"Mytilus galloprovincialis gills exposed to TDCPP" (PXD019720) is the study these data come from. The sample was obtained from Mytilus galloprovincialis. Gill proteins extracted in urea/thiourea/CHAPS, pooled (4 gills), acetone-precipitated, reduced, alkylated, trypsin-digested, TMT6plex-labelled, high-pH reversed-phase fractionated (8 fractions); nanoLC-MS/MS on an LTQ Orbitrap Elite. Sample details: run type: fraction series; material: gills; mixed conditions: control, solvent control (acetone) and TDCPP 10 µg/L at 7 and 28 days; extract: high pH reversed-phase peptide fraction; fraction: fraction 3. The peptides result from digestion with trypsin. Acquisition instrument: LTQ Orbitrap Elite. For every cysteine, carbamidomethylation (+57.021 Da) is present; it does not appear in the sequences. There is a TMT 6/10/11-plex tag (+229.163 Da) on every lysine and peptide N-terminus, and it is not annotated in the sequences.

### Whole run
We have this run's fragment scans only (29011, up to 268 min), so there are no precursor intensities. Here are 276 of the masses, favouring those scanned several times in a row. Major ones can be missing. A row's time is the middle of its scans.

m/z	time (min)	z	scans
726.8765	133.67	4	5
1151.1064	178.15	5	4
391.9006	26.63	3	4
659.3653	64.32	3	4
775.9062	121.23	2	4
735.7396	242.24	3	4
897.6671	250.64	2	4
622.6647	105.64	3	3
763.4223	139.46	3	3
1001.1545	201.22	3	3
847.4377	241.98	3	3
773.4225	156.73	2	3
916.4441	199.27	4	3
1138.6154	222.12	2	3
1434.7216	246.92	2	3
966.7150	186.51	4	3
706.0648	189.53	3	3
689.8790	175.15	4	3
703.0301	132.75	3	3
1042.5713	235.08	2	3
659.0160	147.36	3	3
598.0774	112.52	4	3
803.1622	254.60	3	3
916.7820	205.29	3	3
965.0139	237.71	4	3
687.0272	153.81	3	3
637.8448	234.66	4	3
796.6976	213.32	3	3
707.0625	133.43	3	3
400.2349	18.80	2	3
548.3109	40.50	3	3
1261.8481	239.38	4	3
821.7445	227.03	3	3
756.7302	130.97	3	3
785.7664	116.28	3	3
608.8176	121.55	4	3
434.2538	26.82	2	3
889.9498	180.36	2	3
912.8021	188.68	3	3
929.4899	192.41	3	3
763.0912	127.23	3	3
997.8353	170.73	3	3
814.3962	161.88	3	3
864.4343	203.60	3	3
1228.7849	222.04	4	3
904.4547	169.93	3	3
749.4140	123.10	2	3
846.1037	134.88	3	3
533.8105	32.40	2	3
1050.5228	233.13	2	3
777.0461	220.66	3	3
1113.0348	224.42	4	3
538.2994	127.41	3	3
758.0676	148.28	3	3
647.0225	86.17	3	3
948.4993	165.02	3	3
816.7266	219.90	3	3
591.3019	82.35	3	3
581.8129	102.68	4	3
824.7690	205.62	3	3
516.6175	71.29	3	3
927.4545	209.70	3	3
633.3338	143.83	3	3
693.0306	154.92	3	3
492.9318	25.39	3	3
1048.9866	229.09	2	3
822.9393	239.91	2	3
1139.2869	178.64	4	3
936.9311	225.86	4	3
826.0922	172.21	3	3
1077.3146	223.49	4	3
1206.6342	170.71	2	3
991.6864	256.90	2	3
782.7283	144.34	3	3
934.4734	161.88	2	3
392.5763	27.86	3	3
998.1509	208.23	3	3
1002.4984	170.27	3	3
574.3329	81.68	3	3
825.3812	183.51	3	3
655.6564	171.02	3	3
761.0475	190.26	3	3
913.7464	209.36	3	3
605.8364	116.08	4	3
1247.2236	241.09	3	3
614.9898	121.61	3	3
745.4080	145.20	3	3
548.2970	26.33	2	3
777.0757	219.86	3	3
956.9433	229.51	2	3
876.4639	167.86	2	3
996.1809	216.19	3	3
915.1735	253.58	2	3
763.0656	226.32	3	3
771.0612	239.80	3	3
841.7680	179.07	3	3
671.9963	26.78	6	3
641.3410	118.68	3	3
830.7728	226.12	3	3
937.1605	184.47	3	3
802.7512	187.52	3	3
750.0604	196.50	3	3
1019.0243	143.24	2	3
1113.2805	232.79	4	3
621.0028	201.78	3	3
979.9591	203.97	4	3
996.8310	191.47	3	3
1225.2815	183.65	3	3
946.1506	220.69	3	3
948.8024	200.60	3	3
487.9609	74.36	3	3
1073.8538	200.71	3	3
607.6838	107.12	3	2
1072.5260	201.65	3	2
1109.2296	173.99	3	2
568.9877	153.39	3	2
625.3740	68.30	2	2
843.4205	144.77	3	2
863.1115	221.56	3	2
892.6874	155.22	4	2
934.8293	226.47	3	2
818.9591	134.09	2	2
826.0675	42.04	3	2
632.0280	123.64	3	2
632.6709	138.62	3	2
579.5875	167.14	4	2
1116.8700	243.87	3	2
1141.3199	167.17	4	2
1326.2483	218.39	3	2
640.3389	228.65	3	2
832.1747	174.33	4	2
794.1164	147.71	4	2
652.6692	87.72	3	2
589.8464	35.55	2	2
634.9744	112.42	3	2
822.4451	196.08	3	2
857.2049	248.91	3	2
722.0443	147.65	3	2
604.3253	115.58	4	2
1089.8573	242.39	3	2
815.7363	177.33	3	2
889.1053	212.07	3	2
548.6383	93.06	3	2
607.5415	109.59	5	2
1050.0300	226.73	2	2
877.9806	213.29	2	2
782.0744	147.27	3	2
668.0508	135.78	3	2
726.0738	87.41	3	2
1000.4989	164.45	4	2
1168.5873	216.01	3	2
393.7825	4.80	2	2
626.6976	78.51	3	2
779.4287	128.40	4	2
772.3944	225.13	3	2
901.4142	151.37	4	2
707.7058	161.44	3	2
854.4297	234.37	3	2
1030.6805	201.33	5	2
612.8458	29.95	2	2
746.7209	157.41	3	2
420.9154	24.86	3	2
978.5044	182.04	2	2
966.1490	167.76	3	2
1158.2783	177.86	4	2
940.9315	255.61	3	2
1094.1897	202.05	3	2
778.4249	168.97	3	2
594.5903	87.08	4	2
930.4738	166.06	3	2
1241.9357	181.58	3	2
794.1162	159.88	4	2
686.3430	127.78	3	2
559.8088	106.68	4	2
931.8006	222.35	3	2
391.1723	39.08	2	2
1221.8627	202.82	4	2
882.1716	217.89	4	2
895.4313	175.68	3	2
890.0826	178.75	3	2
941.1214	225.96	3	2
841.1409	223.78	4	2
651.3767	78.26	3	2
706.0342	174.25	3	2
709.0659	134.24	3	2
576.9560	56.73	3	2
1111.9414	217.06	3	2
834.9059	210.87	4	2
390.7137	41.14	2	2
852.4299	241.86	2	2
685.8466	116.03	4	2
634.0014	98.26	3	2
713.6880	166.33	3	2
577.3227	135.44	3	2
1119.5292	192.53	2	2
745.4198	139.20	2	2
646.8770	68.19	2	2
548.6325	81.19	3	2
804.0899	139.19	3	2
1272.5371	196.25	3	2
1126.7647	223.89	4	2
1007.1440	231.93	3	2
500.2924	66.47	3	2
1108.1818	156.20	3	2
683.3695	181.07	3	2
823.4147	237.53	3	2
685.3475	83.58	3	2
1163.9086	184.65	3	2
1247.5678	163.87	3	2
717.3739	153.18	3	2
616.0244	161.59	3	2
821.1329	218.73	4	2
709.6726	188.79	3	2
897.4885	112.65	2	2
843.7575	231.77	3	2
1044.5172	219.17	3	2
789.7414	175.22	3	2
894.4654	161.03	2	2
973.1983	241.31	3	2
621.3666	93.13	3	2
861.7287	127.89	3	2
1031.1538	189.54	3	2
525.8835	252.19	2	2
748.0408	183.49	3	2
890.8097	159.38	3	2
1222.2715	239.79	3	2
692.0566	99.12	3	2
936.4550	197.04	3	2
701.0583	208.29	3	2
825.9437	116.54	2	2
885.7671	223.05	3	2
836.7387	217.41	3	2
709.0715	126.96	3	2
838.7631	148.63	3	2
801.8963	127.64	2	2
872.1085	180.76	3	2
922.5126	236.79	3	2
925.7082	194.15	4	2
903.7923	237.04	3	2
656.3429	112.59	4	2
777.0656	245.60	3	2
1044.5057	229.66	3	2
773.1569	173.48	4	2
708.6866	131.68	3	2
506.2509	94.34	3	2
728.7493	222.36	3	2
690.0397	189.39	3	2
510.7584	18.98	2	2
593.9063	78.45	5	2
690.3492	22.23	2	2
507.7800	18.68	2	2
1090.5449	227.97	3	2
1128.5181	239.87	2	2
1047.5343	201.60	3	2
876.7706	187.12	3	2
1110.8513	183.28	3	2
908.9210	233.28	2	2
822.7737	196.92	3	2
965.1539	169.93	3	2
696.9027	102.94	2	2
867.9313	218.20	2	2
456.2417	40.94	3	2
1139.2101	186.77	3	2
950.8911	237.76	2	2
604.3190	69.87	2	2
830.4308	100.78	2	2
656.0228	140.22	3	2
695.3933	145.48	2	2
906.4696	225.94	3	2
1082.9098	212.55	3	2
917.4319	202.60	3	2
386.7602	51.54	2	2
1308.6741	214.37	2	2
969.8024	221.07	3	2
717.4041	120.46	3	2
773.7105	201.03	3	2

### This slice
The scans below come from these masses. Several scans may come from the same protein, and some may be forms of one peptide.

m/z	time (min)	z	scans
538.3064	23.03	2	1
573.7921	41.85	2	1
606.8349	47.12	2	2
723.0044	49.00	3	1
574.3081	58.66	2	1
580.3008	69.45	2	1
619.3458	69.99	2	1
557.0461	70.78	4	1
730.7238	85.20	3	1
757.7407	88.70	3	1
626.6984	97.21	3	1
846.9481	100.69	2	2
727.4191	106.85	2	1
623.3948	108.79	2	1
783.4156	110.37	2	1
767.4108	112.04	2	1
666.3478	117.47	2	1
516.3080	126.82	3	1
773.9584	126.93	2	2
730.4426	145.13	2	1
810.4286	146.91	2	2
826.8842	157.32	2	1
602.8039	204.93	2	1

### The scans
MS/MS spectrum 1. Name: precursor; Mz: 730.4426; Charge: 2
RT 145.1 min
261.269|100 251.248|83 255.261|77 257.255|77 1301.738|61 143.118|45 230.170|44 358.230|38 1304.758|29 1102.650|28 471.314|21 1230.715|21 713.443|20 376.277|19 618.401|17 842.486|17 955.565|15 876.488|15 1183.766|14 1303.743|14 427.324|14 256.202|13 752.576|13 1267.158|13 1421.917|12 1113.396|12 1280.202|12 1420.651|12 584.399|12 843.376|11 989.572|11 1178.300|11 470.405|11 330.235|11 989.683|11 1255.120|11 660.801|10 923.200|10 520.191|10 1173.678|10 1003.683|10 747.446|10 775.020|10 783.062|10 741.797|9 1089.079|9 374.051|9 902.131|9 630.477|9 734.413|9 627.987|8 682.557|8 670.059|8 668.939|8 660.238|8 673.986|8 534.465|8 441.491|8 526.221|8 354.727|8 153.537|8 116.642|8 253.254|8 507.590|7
Fragment ions:
- y1, 376.28
- y3, 618.40
- y4, 747.45
- y5, 876.49
- y6, 989.57
- y7, 1102.65
- b1, 358.23
- b2, 471.31
- b3, 584.40
- b4, 713.44
- b5, 842.49
- b6, 955.57
- a1, 330.24
- cleaved tag, 230.17
Likeliest peptide: QLLEELEK
Conf.: very high, 99%
Source protein: UspA domain-containing protein (MGAL_10B057697, A0A8B6H5R0)

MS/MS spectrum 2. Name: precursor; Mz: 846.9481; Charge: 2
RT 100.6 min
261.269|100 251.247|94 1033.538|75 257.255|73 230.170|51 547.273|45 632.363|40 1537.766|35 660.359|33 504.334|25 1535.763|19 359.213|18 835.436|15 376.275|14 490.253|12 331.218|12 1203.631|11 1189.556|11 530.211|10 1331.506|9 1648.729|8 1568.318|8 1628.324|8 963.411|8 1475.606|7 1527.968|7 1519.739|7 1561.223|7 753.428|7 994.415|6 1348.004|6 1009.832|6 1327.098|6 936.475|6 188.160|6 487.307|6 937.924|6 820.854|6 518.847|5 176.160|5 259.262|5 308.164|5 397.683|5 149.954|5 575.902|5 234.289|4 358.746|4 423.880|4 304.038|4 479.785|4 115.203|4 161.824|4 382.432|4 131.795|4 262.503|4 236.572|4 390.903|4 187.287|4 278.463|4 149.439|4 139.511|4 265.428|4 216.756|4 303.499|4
Fragment ions:
- y1, 376.28
- y2, 504.33
- y5, 835.44
- y6, 936.48
- y7, 1033.54
- y9, 1203.63
- b1, 359.21
- b2, 490.25
- b3, 547.27
- b4, 660.36
- b9, 1189.56
- y2-NH3, 487.31
- a1, 331.22
- a4, 632.36
- int PTSED, 530.21
- cleaved tag, 230.17
Likeliest peptide: EMGLPTSEDQK
Conf.: very high, 99%
Source protein: Nuclear migration protein nudC (MGAL_10B074680, A0A8B6GXZ3)

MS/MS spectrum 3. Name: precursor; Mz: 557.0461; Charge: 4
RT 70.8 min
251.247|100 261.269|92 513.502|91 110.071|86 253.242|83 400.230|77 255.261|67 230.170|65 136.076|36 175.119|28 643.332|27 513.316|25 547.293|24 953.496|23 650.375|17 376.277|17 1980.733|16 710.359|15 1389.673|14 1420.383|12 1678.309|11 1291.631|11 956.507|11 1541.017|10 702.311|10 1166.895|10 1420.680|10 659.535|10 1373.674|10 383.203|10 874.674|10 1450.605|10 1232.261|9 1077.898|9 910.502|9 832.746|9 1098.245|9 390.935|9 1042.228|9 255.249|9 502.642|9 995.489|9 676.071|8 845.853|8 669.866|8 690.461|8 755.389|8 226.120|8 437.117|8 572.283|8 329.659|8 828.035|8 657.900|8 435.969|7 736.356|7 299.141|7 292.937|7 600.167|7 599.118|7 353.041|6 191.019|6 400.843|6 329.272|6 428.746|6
Fragment ions:
- y1, 175.12
- y3, 400.23
- y4, 513.32
- y5, 650.38
- y8, 995.49
- b3, 547.29
- b4, 710.36
- y3-NH3, 383.20
- b12-NH3++, 953.50
- immonium H, 110.07
- immonium Y, 136.08
- cleaved tag, 230.17
Likeliest peptide: TSEYYKTDEHLPQR
Conf.: high, 95%
Source protein: CCHC-type domain-containing protein (MGAL_10B058923, A0A8B6CJR7)

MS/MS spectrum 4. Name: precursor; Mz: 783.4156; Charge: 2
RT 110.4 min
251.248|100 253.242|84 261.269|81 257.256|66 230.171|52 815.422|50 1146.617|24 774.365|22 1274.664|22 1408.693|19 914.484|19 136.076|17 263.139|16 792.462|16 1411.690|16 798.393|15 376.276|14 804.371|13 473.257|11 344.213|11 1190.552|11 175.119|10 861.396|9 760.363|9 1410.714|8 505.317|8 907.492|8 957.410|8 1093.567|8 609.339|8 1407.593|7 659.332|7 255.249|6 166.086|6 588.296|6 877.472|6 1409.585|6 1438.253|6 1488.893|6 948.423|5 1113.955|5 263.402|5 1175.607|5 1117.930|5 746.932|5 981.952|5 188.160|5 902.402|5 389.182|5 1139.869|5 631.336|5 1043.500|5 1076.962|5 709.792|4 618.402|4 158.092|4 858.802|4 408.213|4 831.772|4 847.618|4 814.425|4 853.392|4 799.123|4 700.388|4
Fragment ions:
- y1, 376.28
- y2, 505.32
- y3, 618.40
- y5, 792.46
- y6, 907.49
- y7, 1093.57
- b1, 344.21
- b2, 473.26
- b3, 659.33
- b4, 774.37
- b5, 861.40
- b6, 948.42
- b8, 1190.55
- b7-H2O, 1043.50
- a3, 631.34
- cleaved tag, 230.17
Likeliest peptide: NEWDSSLEK
Conf.: very high, 99%
Source protein: FAD dependent oxidoreductase domain-containing protein (MGAL_10B088719, A0A8B6E619)

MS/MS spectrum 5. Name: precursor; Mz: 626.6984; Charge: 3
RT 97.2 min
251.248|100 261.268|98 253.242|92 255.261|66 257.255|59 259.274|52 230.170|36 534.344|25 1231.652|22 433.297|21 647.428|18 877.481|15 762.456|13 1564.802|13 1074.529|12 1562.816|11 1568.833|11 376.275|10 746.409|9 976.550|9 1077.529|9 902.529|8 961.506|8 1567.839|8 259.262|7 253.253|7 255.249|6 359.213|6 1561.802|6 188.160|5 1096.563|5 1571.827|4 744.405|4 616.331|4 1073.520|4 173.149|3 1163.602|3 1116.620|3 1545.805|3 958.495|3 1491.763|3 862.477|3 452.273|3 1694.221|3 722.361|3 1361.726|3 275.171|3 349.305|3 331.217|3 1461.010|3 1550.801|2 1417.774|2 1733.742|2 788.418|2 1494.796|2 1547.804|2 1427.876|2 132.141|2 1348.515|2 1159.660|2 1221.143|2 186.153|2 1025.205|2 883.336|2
Fragment ions:
- y1, 376.28
- y2, 433.30
- y3, 534.34
- y4, 647.43
- y5, 762.46
- y6, 877.48
- y7, 976.55
- b1, 359.21
- b4, 902.53
- b6, 1116.62
- b7, 1231.65
- b7++, 616.33
- a1, 331.22
- cleaved tag, 230.17
Likeliest peptide: EKADVDDLTGK
Conf.: very high, 99%
Source protein: Uncharacterized protein (MGAL_10B066915, A0A8B6GLU9)

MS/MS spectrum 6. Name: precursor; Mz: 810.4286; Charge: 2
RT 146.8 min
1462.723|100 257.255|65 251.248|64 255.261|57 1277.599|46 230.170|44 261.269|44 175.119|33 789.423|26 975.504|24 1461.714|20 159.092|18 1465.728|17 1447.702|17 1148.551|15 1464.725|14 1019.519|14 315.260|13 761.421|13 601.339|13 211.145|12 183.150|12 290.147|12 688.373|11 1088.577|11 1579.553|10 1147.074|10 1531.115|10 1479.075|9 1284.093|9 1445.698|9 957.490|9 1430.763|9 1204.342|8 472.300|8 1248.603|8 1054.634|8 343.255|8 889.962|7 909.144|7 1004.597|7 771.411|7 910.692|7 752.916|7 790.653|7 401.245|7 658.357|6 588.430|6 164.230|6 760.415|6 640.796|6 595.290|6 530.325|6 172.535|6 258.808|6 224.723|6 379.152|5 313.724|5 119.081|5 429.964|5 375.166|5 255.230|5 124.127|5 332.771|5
Fragment ions:
- y1, 175.12
- y2, 290.15
- y8, 1019.52
- y9, 1148.55
- y10, 1277.60
- b1, 343.26
- b2, 472.30
- b3, 601.34
- b4, 688.37
- b5, 789.42
- b6, 975.50
- b7, 1088.58
- b5-H2O, 771.41
- b6-H2O, 957.49
- a1, 315.26
- a5, 761.42
- int STW, 375.17
- immonium W, 159.09
- cleaved tag, 230.17
Likeliest peptide: IEESTWIIEDR
Conf.: very high, 99%
Source protein: Nuclear migration protein nudC (MGAL_10B074680, A0A8B6GXZ3)

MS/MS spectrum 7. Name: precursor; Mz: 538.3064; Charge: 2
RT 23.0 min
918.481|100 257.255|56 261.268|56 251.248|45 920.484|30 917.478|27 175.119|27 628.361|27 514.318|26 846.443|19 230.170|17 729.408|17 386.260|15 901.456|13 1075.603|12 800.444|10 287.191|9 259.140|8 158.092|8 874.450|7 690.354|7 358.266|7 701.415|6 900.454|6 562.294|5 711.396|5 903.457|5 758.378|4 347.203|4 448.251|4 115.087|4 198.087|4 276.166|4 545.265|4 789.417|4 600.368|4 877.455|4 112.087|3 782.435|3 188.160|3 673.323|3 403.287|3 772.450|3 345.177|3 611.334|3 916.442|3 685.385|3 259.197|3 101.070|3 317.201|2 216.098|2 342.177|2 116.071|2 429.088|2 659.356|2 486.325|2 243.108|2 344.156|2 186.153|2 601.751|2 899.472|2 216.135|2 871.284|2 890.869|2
Fragment ions:
- y1, 175.12
- y2, 276.17
- y3, 347.20
- y4, 448.25
- y5, 562.29
- y6, 690.35
- y7, 789.42
- b1, 287.19
- b2, 386.26
- b3, 514.32
- b4, 628.36
- b5, 729.41
- b6, 800.44
- y1-NH3, 158.09
- y2-NH3, 259.14
- y5-NH3, 545.27
- y6-NH3, 673.32
- b4-NH3, 611.33
- b5-H2O, 711.40
- b6-H2O, 782.44
- a1, 259.20
- a2, 358.27
- a3, 486.33
- a4, 600.37
- a5, 701.42
- a6, 772.45
- p, 1075.60
- int VQN, 342.18
- int QNT, 344.16
- immonium Q, 101.07
- immonium R-NH3, 112.09
- cleaved tag, 230.17
Likeliest peptide: GVQNTATR
Conf.: very high, 99%
Source protein: Laminin G domain-containing protein (MGAL_10B064576, A0A8B6BK20)

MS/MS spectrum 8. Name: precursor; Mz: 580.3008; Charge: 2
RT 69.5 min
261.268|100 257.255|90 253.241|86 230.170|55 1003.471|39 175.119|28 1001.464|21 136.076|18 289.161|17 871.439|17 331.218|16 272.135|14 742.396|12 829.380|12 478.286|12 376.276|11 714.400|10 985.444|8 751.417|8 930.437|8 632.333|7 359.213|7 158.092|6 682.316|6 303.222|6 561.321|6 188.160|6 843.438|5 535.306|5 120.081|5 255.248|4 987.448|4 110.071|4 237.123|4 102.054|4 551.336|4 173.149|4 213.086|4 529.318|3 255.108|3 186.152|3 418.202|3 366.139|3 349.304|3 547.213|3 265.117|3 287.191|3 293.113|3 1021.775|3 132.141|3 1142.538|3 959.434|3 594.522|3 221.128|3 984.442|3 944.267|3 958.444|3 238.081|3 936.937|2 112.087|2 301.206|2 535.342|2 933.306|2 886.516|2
Fragment ions:
- y1, 175.12
- y2, 289.16
- y3, 418.20
- y5, 682.32
- y6, 829.38
- b1, 331.22
- b2, 478.29
- b4, 742.40
- b5, 871.44
- y1-NH3, 158.09
- y2-NH3, 272.14
- b3-H2O, 561.32
- a1, 303.22
- a3, 551.34
- a4, 714.40
- a5, 843.44
- immonium E, 102.05
- immonium R-NH3, 112.09
- immonium F, 120.08
- immonium Y, 136.08
- cleaved tag, 230.17
Likeliest peptide: TFTYENR
Conf.: very high, 98%
Source protein: Uncharacterized protein (MGAL_10B030373, A0A8B6DR16)

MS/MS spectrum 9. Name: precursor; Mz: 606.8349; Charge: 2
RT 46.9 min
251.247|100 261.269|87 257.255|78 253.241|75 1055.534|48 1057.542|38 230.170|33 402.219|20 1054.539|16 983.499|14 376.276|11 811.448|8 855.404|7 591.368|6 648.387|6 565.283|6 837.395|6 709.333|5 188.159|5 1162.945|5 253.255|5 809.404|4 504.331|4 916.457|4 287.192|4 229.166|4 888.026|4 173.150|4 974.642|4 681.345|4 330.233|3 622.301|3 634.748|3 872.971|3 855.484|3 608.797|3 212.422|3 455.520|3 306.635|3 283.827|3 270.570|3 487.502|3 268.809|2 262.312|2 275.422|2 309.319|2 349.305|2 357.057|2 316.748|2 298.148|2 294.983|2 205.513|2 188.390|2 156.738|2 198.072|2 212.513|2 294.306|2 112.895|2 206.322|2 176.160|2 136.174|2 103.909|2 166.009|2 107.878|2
Fragment ions:
- y1, 376.28
- y2, 504.33
- y3, 591.37
- y4, 648.39
- y5, 811.45
- b1, 287.19
- b2, 402.22
- b3, 565.28
- b4, 622.30
- b5, 709.33
- b6, 837.40
- a5, 681.35
- a6, 809.40
- cleaved tag, 230.17
Likeliest peptide: GDYGSQK
Conf.: high, 90%
Source protein: Uncharacterized protein (MGAL_10B066915, A0A8B6GLU9)

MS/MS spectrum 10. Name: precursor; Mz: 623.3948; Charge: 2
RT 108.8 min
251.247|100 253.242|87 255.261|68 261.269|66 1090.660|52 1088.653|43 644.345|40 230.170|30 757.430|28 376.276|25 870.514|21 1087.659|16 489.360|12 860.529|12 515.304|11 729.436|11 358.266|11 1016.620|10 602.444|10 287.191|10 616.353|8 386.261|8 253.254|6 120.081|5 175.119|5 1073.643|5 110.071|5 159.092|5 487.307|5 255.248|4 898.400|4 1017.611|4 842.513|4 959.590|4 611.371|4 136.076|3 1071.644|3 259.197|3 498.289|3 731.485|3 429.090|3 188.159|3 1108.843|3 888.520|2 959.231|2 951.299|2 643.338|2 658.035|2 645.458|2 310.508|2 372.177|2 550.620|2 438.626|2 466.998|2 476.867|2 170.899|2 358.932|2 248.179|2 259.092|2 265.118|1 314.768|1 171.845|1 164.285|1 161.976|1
Fragment ions:
- y1, 376.28
- y2, 489.36
- y3, 602.44
- y4, 731.49
- y6, 959.59
- b1, 287.19
- b3, 515.30
- b4, 644.35
- b5, 757.43
- b6, 870.51
- y1-H2O, 358.27
- a1, 259.20
- a3, 487.31
- a4, 616.35
- a5, 729.44
- a6, 842.51
- cleaved tag, 230.17
Likeliest peptide: GDIEILK
Conf.: low, 45%
Competing matches: GDLELLK, low, 45%
Leucine and isoleucine cannot be told apart here.
Source protein: Novel STAND NTPase 3 domain-containing protein (MGAL_10B011433, A0A8B6FPS6)

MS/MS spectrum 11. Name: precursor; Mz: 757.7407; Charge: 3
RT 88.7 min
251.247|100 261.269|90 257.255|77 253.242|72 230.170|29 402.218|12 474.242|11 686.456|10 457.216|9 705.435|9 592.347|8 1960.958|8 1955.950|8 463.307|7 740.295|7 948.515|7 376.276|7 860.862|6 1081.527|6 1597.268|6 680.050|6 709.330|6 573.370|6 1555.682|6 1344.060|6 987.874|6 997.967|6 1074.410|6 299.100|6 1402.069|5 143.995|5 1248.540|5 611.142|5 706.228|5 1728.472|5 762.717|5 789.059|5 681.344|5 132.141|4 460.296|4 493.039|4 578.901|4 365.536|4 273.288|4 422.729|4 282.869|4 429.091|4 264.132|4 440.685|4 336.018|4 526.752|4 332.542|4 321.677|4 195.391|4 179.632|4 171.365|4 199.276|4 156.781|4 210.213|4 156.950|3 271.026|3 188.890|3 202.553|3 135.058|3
Compared with scan 9, the neutral mass is about 1058.55 Da heavier. Shared peaks include scan 9's b2, b5 and y1.
Fragment ions:
- y1, 376.28
- y2, 463.31
- y3, 592.35
- y4, 705.44
- y6, 948.52
- b2, 402.22
- b5, 709.33
- cleaved tag, 230.17
Likeliest peptide: GDYGSQKENELESK
Conf.: high, 90%
Source protein: Uncharacterized protein (MGAL_10B066915, A0A8B6GLU9)

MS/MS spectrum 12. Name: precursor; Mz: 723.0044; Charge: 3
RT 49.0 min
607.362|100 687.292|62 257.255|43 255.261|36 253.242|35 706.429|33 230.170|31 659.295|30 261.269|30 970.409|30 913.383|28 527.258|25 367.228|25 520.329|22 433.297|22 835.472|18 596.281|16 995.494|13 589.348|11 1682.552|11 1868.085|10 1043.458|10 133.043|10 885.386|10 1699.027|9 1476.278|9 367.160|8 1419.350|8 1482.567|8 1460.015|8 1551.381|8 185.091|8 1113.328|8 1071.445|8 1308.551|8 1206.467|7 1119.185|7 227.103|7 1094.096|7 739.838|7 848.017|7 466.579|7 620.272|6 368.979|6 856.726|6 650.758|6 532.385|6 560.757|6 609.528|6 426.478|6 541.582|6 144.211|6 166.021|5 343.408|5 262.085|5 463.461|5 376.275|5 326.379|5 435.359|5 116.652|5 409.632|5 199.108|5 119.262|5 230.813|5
Fragment ions:
- y1, 376.28
- y2, 433.30
- y3, 520.33
- y4, 607.36
- y5, 706.43
- y6, 835.47
- y7, 995.49
- b1, 367.23
- b2, 527.26
- b3, 687.29
- b5, 913.38
- b6, 970.41
- b7, 1071.45
- y4-H2O, 589.35
- a3, 659.30
- a5, 885.39
- a7, 1043.46
- int PE-CO, 199.11
- int PE, 227.10
- int TC, 262.09
- immonium C(cam), 133.04
- cleaved tag, 230.17
Likeliest peptide: HCCPEGTTCEVSSGK
Conf.: very high, 99%
Source protein: Granulins domain-containing protein (MGAL_10B073416, A0A8B6EV71)

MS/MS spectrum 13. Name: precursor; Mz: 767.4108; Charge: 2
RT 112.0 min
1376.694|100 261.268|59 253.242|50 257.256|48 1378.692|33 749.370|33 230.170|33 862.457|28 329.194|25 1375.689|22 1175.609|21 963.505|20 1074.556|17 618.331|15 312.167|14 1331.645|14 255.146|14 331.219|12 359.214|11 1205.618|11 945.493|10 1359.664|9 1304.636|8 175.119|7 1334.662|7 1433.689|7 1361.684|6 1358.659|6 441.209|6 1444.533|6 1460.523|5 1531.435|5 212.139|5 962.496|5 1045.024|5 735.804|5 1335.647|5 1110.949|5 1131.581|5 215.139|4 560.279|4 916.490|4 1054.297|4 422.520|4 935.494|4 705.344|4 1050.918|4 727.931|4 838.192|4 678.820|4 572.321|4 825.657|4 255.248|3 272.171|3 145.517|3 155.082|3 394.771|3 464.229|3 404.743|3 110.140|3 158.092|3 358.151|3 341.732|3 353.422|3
Fragment ions:
- y1, 175.12
- y2, 272.17
- y3, 329.19
- y8, 916.49
- y10, 1074.56
- y11, 1175.61
- b1, 359.21
- b4, 618.33
- b5, 749.37
- b6, 862.46
- b7, 963.51
- b9, 1205.62
- y1-NH3, 158.09
- y2-NH3, 255.15
- y3-NH3, 312.17
- y4-NH3, 441.21
- b7-H2O, 945.49
- a1, 331.22
- cleaved tag, 230.17
Likeliest peptide: ETGTMLTIEGPR
Conf.: very high, 99%
Source protein: S-methyl-5'-thioadenosine phosphorylase (MGAL_10B008149, A0A8B6EJH7)

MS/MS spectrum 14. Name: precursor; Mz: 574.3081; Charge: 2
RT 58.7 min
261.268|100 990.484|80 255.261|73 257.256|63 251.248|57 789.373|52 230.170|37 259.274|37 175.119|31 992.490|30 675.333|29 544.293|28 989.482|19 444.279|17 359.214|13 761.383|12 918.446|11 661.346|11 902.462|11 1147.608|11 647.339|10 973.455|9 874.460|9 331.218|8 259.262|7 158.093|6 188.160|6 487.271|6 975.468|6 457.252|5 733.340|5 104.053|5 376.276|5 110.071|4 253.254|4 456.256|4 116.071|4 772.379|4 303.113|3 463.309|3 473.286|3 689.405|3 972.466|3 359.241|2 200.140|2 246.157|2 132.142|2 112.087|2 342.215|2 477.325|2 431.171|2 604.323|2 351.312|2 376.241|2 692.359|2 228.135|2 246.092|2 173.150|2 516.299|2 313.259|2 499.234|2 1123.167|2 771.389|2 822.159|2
Fragment ions:
- y1, 175.12
- y2, 246.16
- y3, 359.24
- y4, 473.29
- y5, 604.32
- y6, 661.35
- b1, 359.21
- b2, 487.27
- b3, 544.29
- b4, 675.33
- b5, 789.37
- b6, 902.46
- y1-NH3, 158.09
- y3-NH3, 342.22
- y4-NH3, 456.26
- y7-NH3, 772.38
- a1, 331.22
- a3, 516.30
- a4, 647.34
- a5, 761.38
- a6, 874.46
- p, 1147.61
- int GMN, 303.11
- int QGMN, 431.17
- immonium M, 104.05
- immonium R-NH3, 112.09
- cleaved tag, 230.17
Likeliest peptide: EQGMNLAR
Conf.: very high, 99%
Source protein: small monomeric GTPase (MGAL_10B039027, A0A8B6HJD2)

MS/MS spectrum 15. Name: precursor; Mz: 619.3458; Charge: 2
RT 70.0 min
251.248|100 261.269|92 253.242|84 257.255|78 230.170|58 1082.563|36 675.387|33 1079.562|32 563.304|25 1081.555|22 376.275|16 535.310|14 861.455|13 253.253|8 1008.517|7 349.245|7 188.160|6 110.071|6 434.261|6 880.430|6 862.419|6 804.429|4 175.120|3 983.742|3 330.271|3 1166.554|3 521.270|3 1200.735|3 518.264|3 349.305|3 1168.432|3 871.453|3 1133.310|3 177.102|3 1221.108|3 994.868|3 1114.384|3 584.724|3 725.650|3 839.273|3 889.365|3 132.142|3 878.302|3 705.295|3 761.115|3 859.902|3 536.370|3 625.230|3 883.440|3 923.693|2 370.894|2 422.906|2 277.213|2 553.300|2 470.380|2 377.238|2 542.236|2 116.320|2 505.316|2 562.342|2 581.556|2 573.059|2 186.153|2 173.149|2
Fragment ions:
- y1, 376.28
- y2, 505.32
- y3, 562.34
- y4, 675.39
- y5, 804.43
- y6, 861.46
- b1, 377.24
- b2, 434.26
- b3, 563.30
- b6, 862.42
- a1, 349.25
- a3, 535.31
- cleaved tag, 230.17
Likeliest peptide: FGEP[Oxidation]GEK
Conf.: high, 90%
Source protein: Collagen, type IX, alpha (MGAL_10B012587, A0A8B6GDL1)

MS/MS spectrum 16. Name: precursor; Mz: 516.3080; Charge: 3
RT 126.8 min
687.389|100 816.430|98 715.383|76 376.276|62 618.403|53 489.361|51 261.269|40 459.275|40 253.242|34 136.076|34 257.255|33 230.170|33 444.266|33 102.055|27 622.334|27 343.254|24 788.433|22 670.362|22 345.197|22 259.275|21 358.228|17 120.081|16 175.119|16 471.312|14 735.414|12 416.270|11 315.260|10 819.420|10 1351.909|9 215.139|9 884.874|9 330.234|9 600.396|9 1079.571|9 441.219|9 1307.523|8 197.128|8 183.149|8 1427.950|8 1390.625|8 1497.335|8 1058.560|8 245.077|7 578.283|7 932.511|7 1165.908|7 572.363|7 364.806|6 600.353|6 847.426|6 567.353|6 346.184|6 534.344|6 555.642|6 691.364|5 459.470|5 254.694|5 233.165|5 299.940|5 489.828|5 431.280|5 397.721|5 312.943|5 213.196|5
Fragment ions:
- y1, 376.28
- y2, 489.36
- y3, 618.40
- b1, 358.23
- b2, 459.28
- b3, 572.36
- b4, 687.39
- b5, 816.43
- b7, 1058.56
- y3-H2O, 600.40
- b4-NH3, 670.36
- a1, 330.23
- a2, 431.28
- a5, 788.43
- immonium E, 102.06
- cleaved tag, 230.17
Likeliest peptide: QTLDEIEIK
Conf.: very high, 99%
Source protein: Nuclear migration protein nudC (MGAL_10B074680, A0A8B6GXZ3)
Probable second peptide in the scan: DVPEAEIFLQLHHER [z=4] - y1 175.12, y3 441.22, b2 444.27, y4 578.28, y5 691.36, y6 819.42, y7 932.51, y8 1079.57

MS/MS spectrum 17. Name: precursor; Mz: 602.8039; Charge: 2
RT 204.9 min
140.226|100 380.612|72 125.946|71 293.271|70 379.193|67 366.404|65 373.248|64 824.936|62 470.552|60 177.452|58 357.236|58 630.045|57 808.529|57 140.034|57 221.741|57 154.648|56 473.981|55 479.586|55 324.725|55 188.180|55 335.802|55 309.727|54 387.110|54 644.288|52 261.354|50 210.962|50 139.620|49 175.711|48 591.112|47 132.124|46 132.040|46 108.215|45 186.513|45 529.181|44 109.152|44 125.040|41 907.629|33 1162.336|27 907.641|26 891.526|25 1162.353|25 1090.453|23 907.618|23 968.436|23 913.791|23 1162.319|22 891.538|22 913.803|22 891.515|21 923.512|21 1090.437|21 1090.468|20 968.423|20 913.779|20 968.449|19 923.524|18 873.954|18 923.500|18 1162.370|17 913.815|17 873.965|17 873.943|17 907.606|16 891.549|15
Fragment ions: nothing assigned
Likeliest peptide: no peptide assigned

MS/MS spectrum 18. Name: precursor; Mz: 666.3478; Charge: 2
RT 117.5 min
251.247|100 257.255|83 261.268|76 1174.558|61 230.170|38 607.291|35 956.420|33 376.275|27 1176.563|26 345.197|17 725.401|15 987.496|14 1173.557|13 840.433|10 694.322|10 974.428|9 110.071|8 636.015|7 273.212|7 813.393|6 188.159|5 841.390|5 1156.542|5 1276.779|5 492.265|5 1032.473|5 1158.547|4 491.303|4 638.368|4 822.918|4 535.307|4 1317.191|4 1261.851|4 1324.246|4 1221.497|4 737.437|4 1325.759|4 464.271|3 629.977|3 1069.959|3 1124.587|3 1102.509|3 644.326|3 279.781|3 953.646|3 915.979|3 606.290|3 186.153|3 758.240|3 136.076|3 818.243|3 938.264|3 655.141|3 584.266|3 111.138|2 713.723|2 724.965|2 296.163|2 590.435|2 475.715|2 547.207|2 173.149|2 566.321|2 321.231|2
Fragment ions:
- y1, 376.28
- y2, 491.30
- y3, 638.37
- y4, 725.40
- y5, 840.43
- y6, 987.50
- b1, 345.20
- b2, 492.27
- b3, 607.29
- b4, 694.32
- b5, 841.39
- b6, 956.42
- a2, 464.27
- a5, 813.39
- cleaved tag, 230.17
Likeliest peptide: DFDSFDK
Conf.: very high, 99%
Source protein: Superoxide dismutase (MGAL_10B019667, A0A8B6BVT6)

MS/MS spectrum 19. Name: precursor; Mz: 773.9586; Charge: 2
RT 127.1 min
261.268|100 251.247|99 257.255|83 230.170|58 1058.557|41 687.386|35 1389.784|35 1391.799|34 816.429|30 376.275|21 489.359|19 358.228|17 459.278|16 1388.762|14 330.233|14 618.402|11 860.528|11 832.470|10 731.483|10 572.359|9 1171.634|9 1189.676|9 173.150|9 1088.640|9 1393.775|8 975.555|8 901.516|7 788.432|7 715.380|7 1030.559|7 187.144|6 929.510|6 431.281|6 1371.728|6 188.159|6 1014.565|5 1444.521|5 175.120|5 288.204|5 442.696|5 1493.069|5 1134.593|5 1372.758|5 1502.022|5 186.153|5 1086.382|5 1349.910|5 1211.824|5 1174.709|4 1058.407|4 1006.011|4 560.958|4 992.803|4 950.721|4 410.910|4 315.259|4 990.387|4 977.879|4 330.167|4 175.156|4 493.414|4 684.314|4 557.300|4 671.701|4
The same neutral mass as scan 16, in a different charge state and at about the same time. Shared peaks include scan 16's b2, b3, b4, b5, b7, y1, y2 and y3.
Fragment ions:
- y1, 376.28
- y2, 489.36
- y3, 618.40
- y4, 731.48
- y5, 860.53
- y6, 975.56
- y7, 1088.64
- y8, 1189.68
- b1, 358.23
- b2, 459.28
- b3, 572.36
- b4, 687.39
- b5, 816.43
- b6, 929.51
- b7, 1058.56
- b8, 1171.63
- a1, 330.23
- a2, 431.28
- a5, 788.43
- a6, 901.52
- a7, 1030.56
- int TLD, 330.17
- cleaved tag, 230.17
Likeliest peptide: QTLDEIEIK
Conf.: very high, 99%
Source protein: Nuclear migration protein nudC (MGAL_10B074680, A0A8B6GXZ3)

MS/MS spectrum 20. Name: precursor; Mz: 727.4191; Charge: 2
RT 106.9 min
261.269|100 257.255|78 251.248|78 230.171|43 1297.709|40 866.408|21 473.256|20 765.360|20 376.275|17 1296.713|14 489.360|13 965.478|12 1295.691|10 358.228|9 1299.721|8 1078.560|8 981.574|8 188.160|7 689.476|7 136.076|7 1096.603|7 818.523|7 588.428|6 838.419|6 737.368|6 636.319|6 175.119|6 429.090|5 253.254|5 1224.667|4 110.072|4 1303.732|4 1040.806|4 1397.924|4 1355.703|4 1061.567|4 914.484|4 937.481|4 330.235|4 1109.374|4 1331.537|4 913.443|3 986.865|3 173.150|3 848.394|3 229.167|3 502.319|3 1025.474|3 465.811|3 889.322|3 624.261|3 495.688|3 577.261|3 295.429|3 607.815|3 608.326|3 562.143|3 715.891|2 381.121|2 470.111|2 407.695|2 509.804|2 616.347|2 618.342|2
Fragment ions:
- y1, 376.28
- y2, 489.36
- y3, 588.43
- y4, 689.48
- y5, 818.52
- y6, 981.57
- y7, 1096.60
- b1, 358.23
- b2, 473.26
- b3, 636.32
- b4, 765.36
- b5, 866.41
- b6, 965.48
- b7, 1078.56
- b5-H2O, 848.39
- a1, 330.24
- a3, 608.33
- a4, 737.37
- a5, 838.42
- a6, 937.48
- immonium Y, 136.08
- cleaved tag, 230.17
Likeliest peptide: QDYETVLK
Conf.: very high, 99%
Source protein: DnaJ homolog subfamily C member 3 (MGAL_10B059876, A0A8B6BPW4)

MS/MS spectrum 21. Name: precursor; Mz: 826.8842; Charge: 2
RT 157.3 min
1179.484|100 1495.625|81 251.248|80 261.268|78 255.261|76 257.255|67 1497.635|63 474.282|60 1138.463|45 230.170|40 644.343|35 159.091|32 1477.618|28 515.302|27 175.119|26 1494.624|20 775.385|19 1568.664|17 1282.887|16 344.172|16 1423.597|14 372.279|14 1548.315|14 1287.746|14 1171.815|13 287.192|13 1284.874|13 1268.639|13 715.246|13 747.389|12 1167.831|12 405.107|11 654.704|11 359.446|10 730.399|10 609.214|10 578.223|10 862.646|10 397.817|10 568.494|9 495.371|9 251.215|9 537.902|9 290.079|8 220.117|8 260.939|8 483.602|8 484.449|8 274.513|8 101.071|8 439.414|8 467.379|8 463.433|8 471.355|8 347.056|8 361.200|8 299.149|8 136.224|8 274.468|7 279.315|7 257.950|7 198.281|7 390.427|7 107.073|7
Fragment ions:
- y1, 175.12
- y2, 361.20
- y3, 474.28
- y8, 1138.46
- b1, 287.19
- b3, 515.30
- b4, 644.34
- b5, 775.39
- b8, 1179.48
- y2-NH3, 344.17
- a2, 372.28
- a5, 747.39
- int CED, 405.11
- immonium W, 159.09
- cleaved tag, 230.17
Likeliest peptide: GLDEMCEDLWR
Conf.: very high, 99%
Source protein: UDP-glucose 4-epimerase (MGAL_10B002216, A0A8B6EYS4)

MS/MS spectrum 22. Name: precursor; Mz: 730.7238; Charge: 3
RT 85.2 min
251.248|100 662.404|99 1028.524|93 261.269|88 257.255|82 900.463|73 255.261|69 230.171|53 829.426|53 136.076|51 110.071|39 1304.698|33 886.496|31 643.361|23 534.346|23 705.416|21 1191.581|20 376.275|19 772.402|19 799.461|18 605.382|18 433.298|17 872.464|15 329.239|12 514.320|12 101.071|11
Fragment ions:
- y1, 376.28
- y2, 433.30
- y3, 534.35
- y4, 605.38
- y5, 662.40
- y6, 799.46
- y7, 886.50
- b1, 329.24
- b3, 514.32
- b4, 643.36
- b5, 772.40
- b6, 829.43
- b7, 900.46
- b8, 1028.52
- b9, 1191.58
- a7, 872.46
- immonium Q, 101.07
- immonium H, 110.07
- immonium Y, 136.08
- cleaved tag, 230.17
Likeliest peptide: VANEEGAQYISHGATGK
Conf.: very high, 99%
Source protein: Argininosuccinate synthase (MGAL_10B048083, A0A8B6HSX4)

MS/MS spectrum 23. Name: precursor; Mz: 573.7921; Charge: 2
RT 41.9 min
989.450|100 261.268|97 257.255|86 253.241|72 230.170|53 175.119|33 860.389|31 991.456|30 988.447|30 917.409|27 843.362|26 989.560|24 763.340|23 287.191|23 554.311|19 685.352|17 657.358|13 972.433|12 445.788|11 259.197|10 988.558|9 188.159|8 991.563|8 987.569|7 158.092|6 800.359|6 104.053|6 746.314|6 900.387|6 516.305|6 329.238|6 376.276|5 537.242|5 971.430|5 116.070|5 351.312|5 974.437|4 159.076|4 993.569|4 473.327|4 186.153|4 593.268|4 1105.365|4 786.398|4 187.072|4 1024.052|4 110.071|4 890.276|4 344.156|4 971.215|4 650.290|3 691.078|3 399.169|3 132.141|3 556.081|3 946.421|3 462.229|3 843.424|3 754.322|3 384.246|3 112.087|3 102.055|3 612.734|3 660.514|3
Fragment ions:
- y1, 175.12
- y4, 462.23
- y5, 593.27
- y6, 650.29
- y7, 763.34
- y8, 860.39
- b1, 287.19
- b2, 384.25
- b4, 554.31
- b5, 685.35
- b6, 786.40
- b7, 843.42
- y1-NH3, 158.09
- y3-NH3, 344.16
- y7-NH3, 746.31
- y8-NH3, 843.36
- a1, 259.20
- a5, 657.36
- int PP[Oxidation]GM, 399.17
- immonium E, 102.06
- immonium M, 104.05
- immonium R-NH3, 112.09
- cleaved tag, 230.17
Likeliest peptide: GPP[Oxidation]GMTGER
Conf.: very high, 98%
Source protein: Collagen, type IX, alpha (MGAL_10B012587, A0A8B6GDL1)

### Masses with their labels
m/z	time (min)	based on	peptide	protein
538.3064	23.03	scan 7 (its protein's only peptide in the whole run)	GVQNTATR	Laminin G domain-containing protein (A0A8B6BK20) (rests on one peptide)
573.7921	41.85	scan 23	GPP[Oxidation]GMTGER	Collagen, type IX, alpha (A0A8B6GDL1)
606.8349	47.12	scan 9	GDYGSQK	Uncharacterized protein (A0A8B6GLU9)
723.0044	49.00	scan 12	HCCPEGTTCEVSSGK	Granulins domain-containing protein (A0A8B6EV71)
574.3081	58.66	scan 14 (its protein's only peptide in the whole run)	EQGMNLAR	small monomeric GTPase (A0A8B6HJD2) (rests on one peptide)
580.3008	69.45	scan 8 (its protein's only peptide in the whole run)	TFTYENR	Uncharacterized protein (A0A8B6DR16) (rests on one peptide)
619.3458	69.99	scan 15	FGEP[Oxidation]GEK	Collagen, type IX, alpha (A0A8B6GDL1)
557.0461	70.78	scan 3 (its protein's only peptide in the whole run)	TSEYYKTDEHLPQR	CCHC-type domain-containing protein (A0A8B6CJR7) (rests on one peptide)
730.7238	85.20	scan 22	VANEEGAQYISHGATGK	Argininosuccinate synthase (A0A8B6HSX4)
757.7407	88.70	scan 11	GDYGSQKENELESK	Uncharacterized protein (A0A8B6GLU9)
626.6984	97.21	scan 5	EKADVDDLTGK	Uncharacterized protein (A0A8B6GLU9)
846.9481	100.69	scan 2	EMGLPTSEDQK	Nuclear migration protein nudC (A0A8B6GXZ3)
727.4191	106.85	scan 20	QDYETVLK	DnaJ homolog subfamily C member 3 (A0A8B6BPW4)
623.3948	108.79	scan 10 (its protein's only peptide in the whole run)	GDIEILK (I or L uncertain)	Novel STAND NTPase 3 domain-containing protein (A0A8B6FPS6) (rests on one peptide)
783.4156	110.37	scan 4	NEWDSSLEK	FAD dependent oxidoreductase domain-containing protein (A0A8B6E619)
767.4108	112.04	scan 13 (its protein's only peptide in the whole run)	ETGTMLTIEGPR	S-methyl-5'-thioadenosine phosphorylase (A0A8B6EJH7) (rests on one peptide)
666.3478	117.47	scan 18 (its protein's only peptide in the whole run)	DFDSFDK	Superoxide dismutase (A0A8B6BVT6) (rests on one peptide)
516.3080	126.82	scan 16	QTLDEIEIK	Nuclear migration protein nudC (A0A8B6GXZ3)
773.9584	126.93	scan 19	QTLDEIEIK	Nuclear migration protein nudC (A0A8B6GXZ3)
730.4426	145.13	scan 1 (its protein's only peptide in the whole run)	QLLEELEK	UspA domain-containing protein (A0A8B6H5R0) (rests on one peptide)
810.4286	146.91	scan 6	IEESTWIIEDR	Nuclear migration protein nudC (A0A8B6GXZ3)
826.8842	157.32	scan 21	GLDEMCEDLWR	UDP-glucose 4-epimerase (A0A8B6EYS4)
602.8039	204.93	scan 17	unlabelled	-

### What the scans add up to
- Scans 2, 6, 16 and 19: 3 peptides of Nuclear migration protein nudC (MGAL_10B074680, A0A8B6GXZ3). These scans cover residues 178-186, 230-240 and 300-310 of its 333 residues.
- Scans 5, 9 and 11: 3 peptides of Uncharacterized protein (MGAL_10B066915, A0A8B6GLU9). These scans cover residues 64-74 and 153-166 of its 369 residues.
- Scans 15 and 23: 2 peptides of Collagen, type IX, alpha (MGAL_10B012587, A0A8B6GDL1). These scans cover residues 872-887 of its 1000 residues.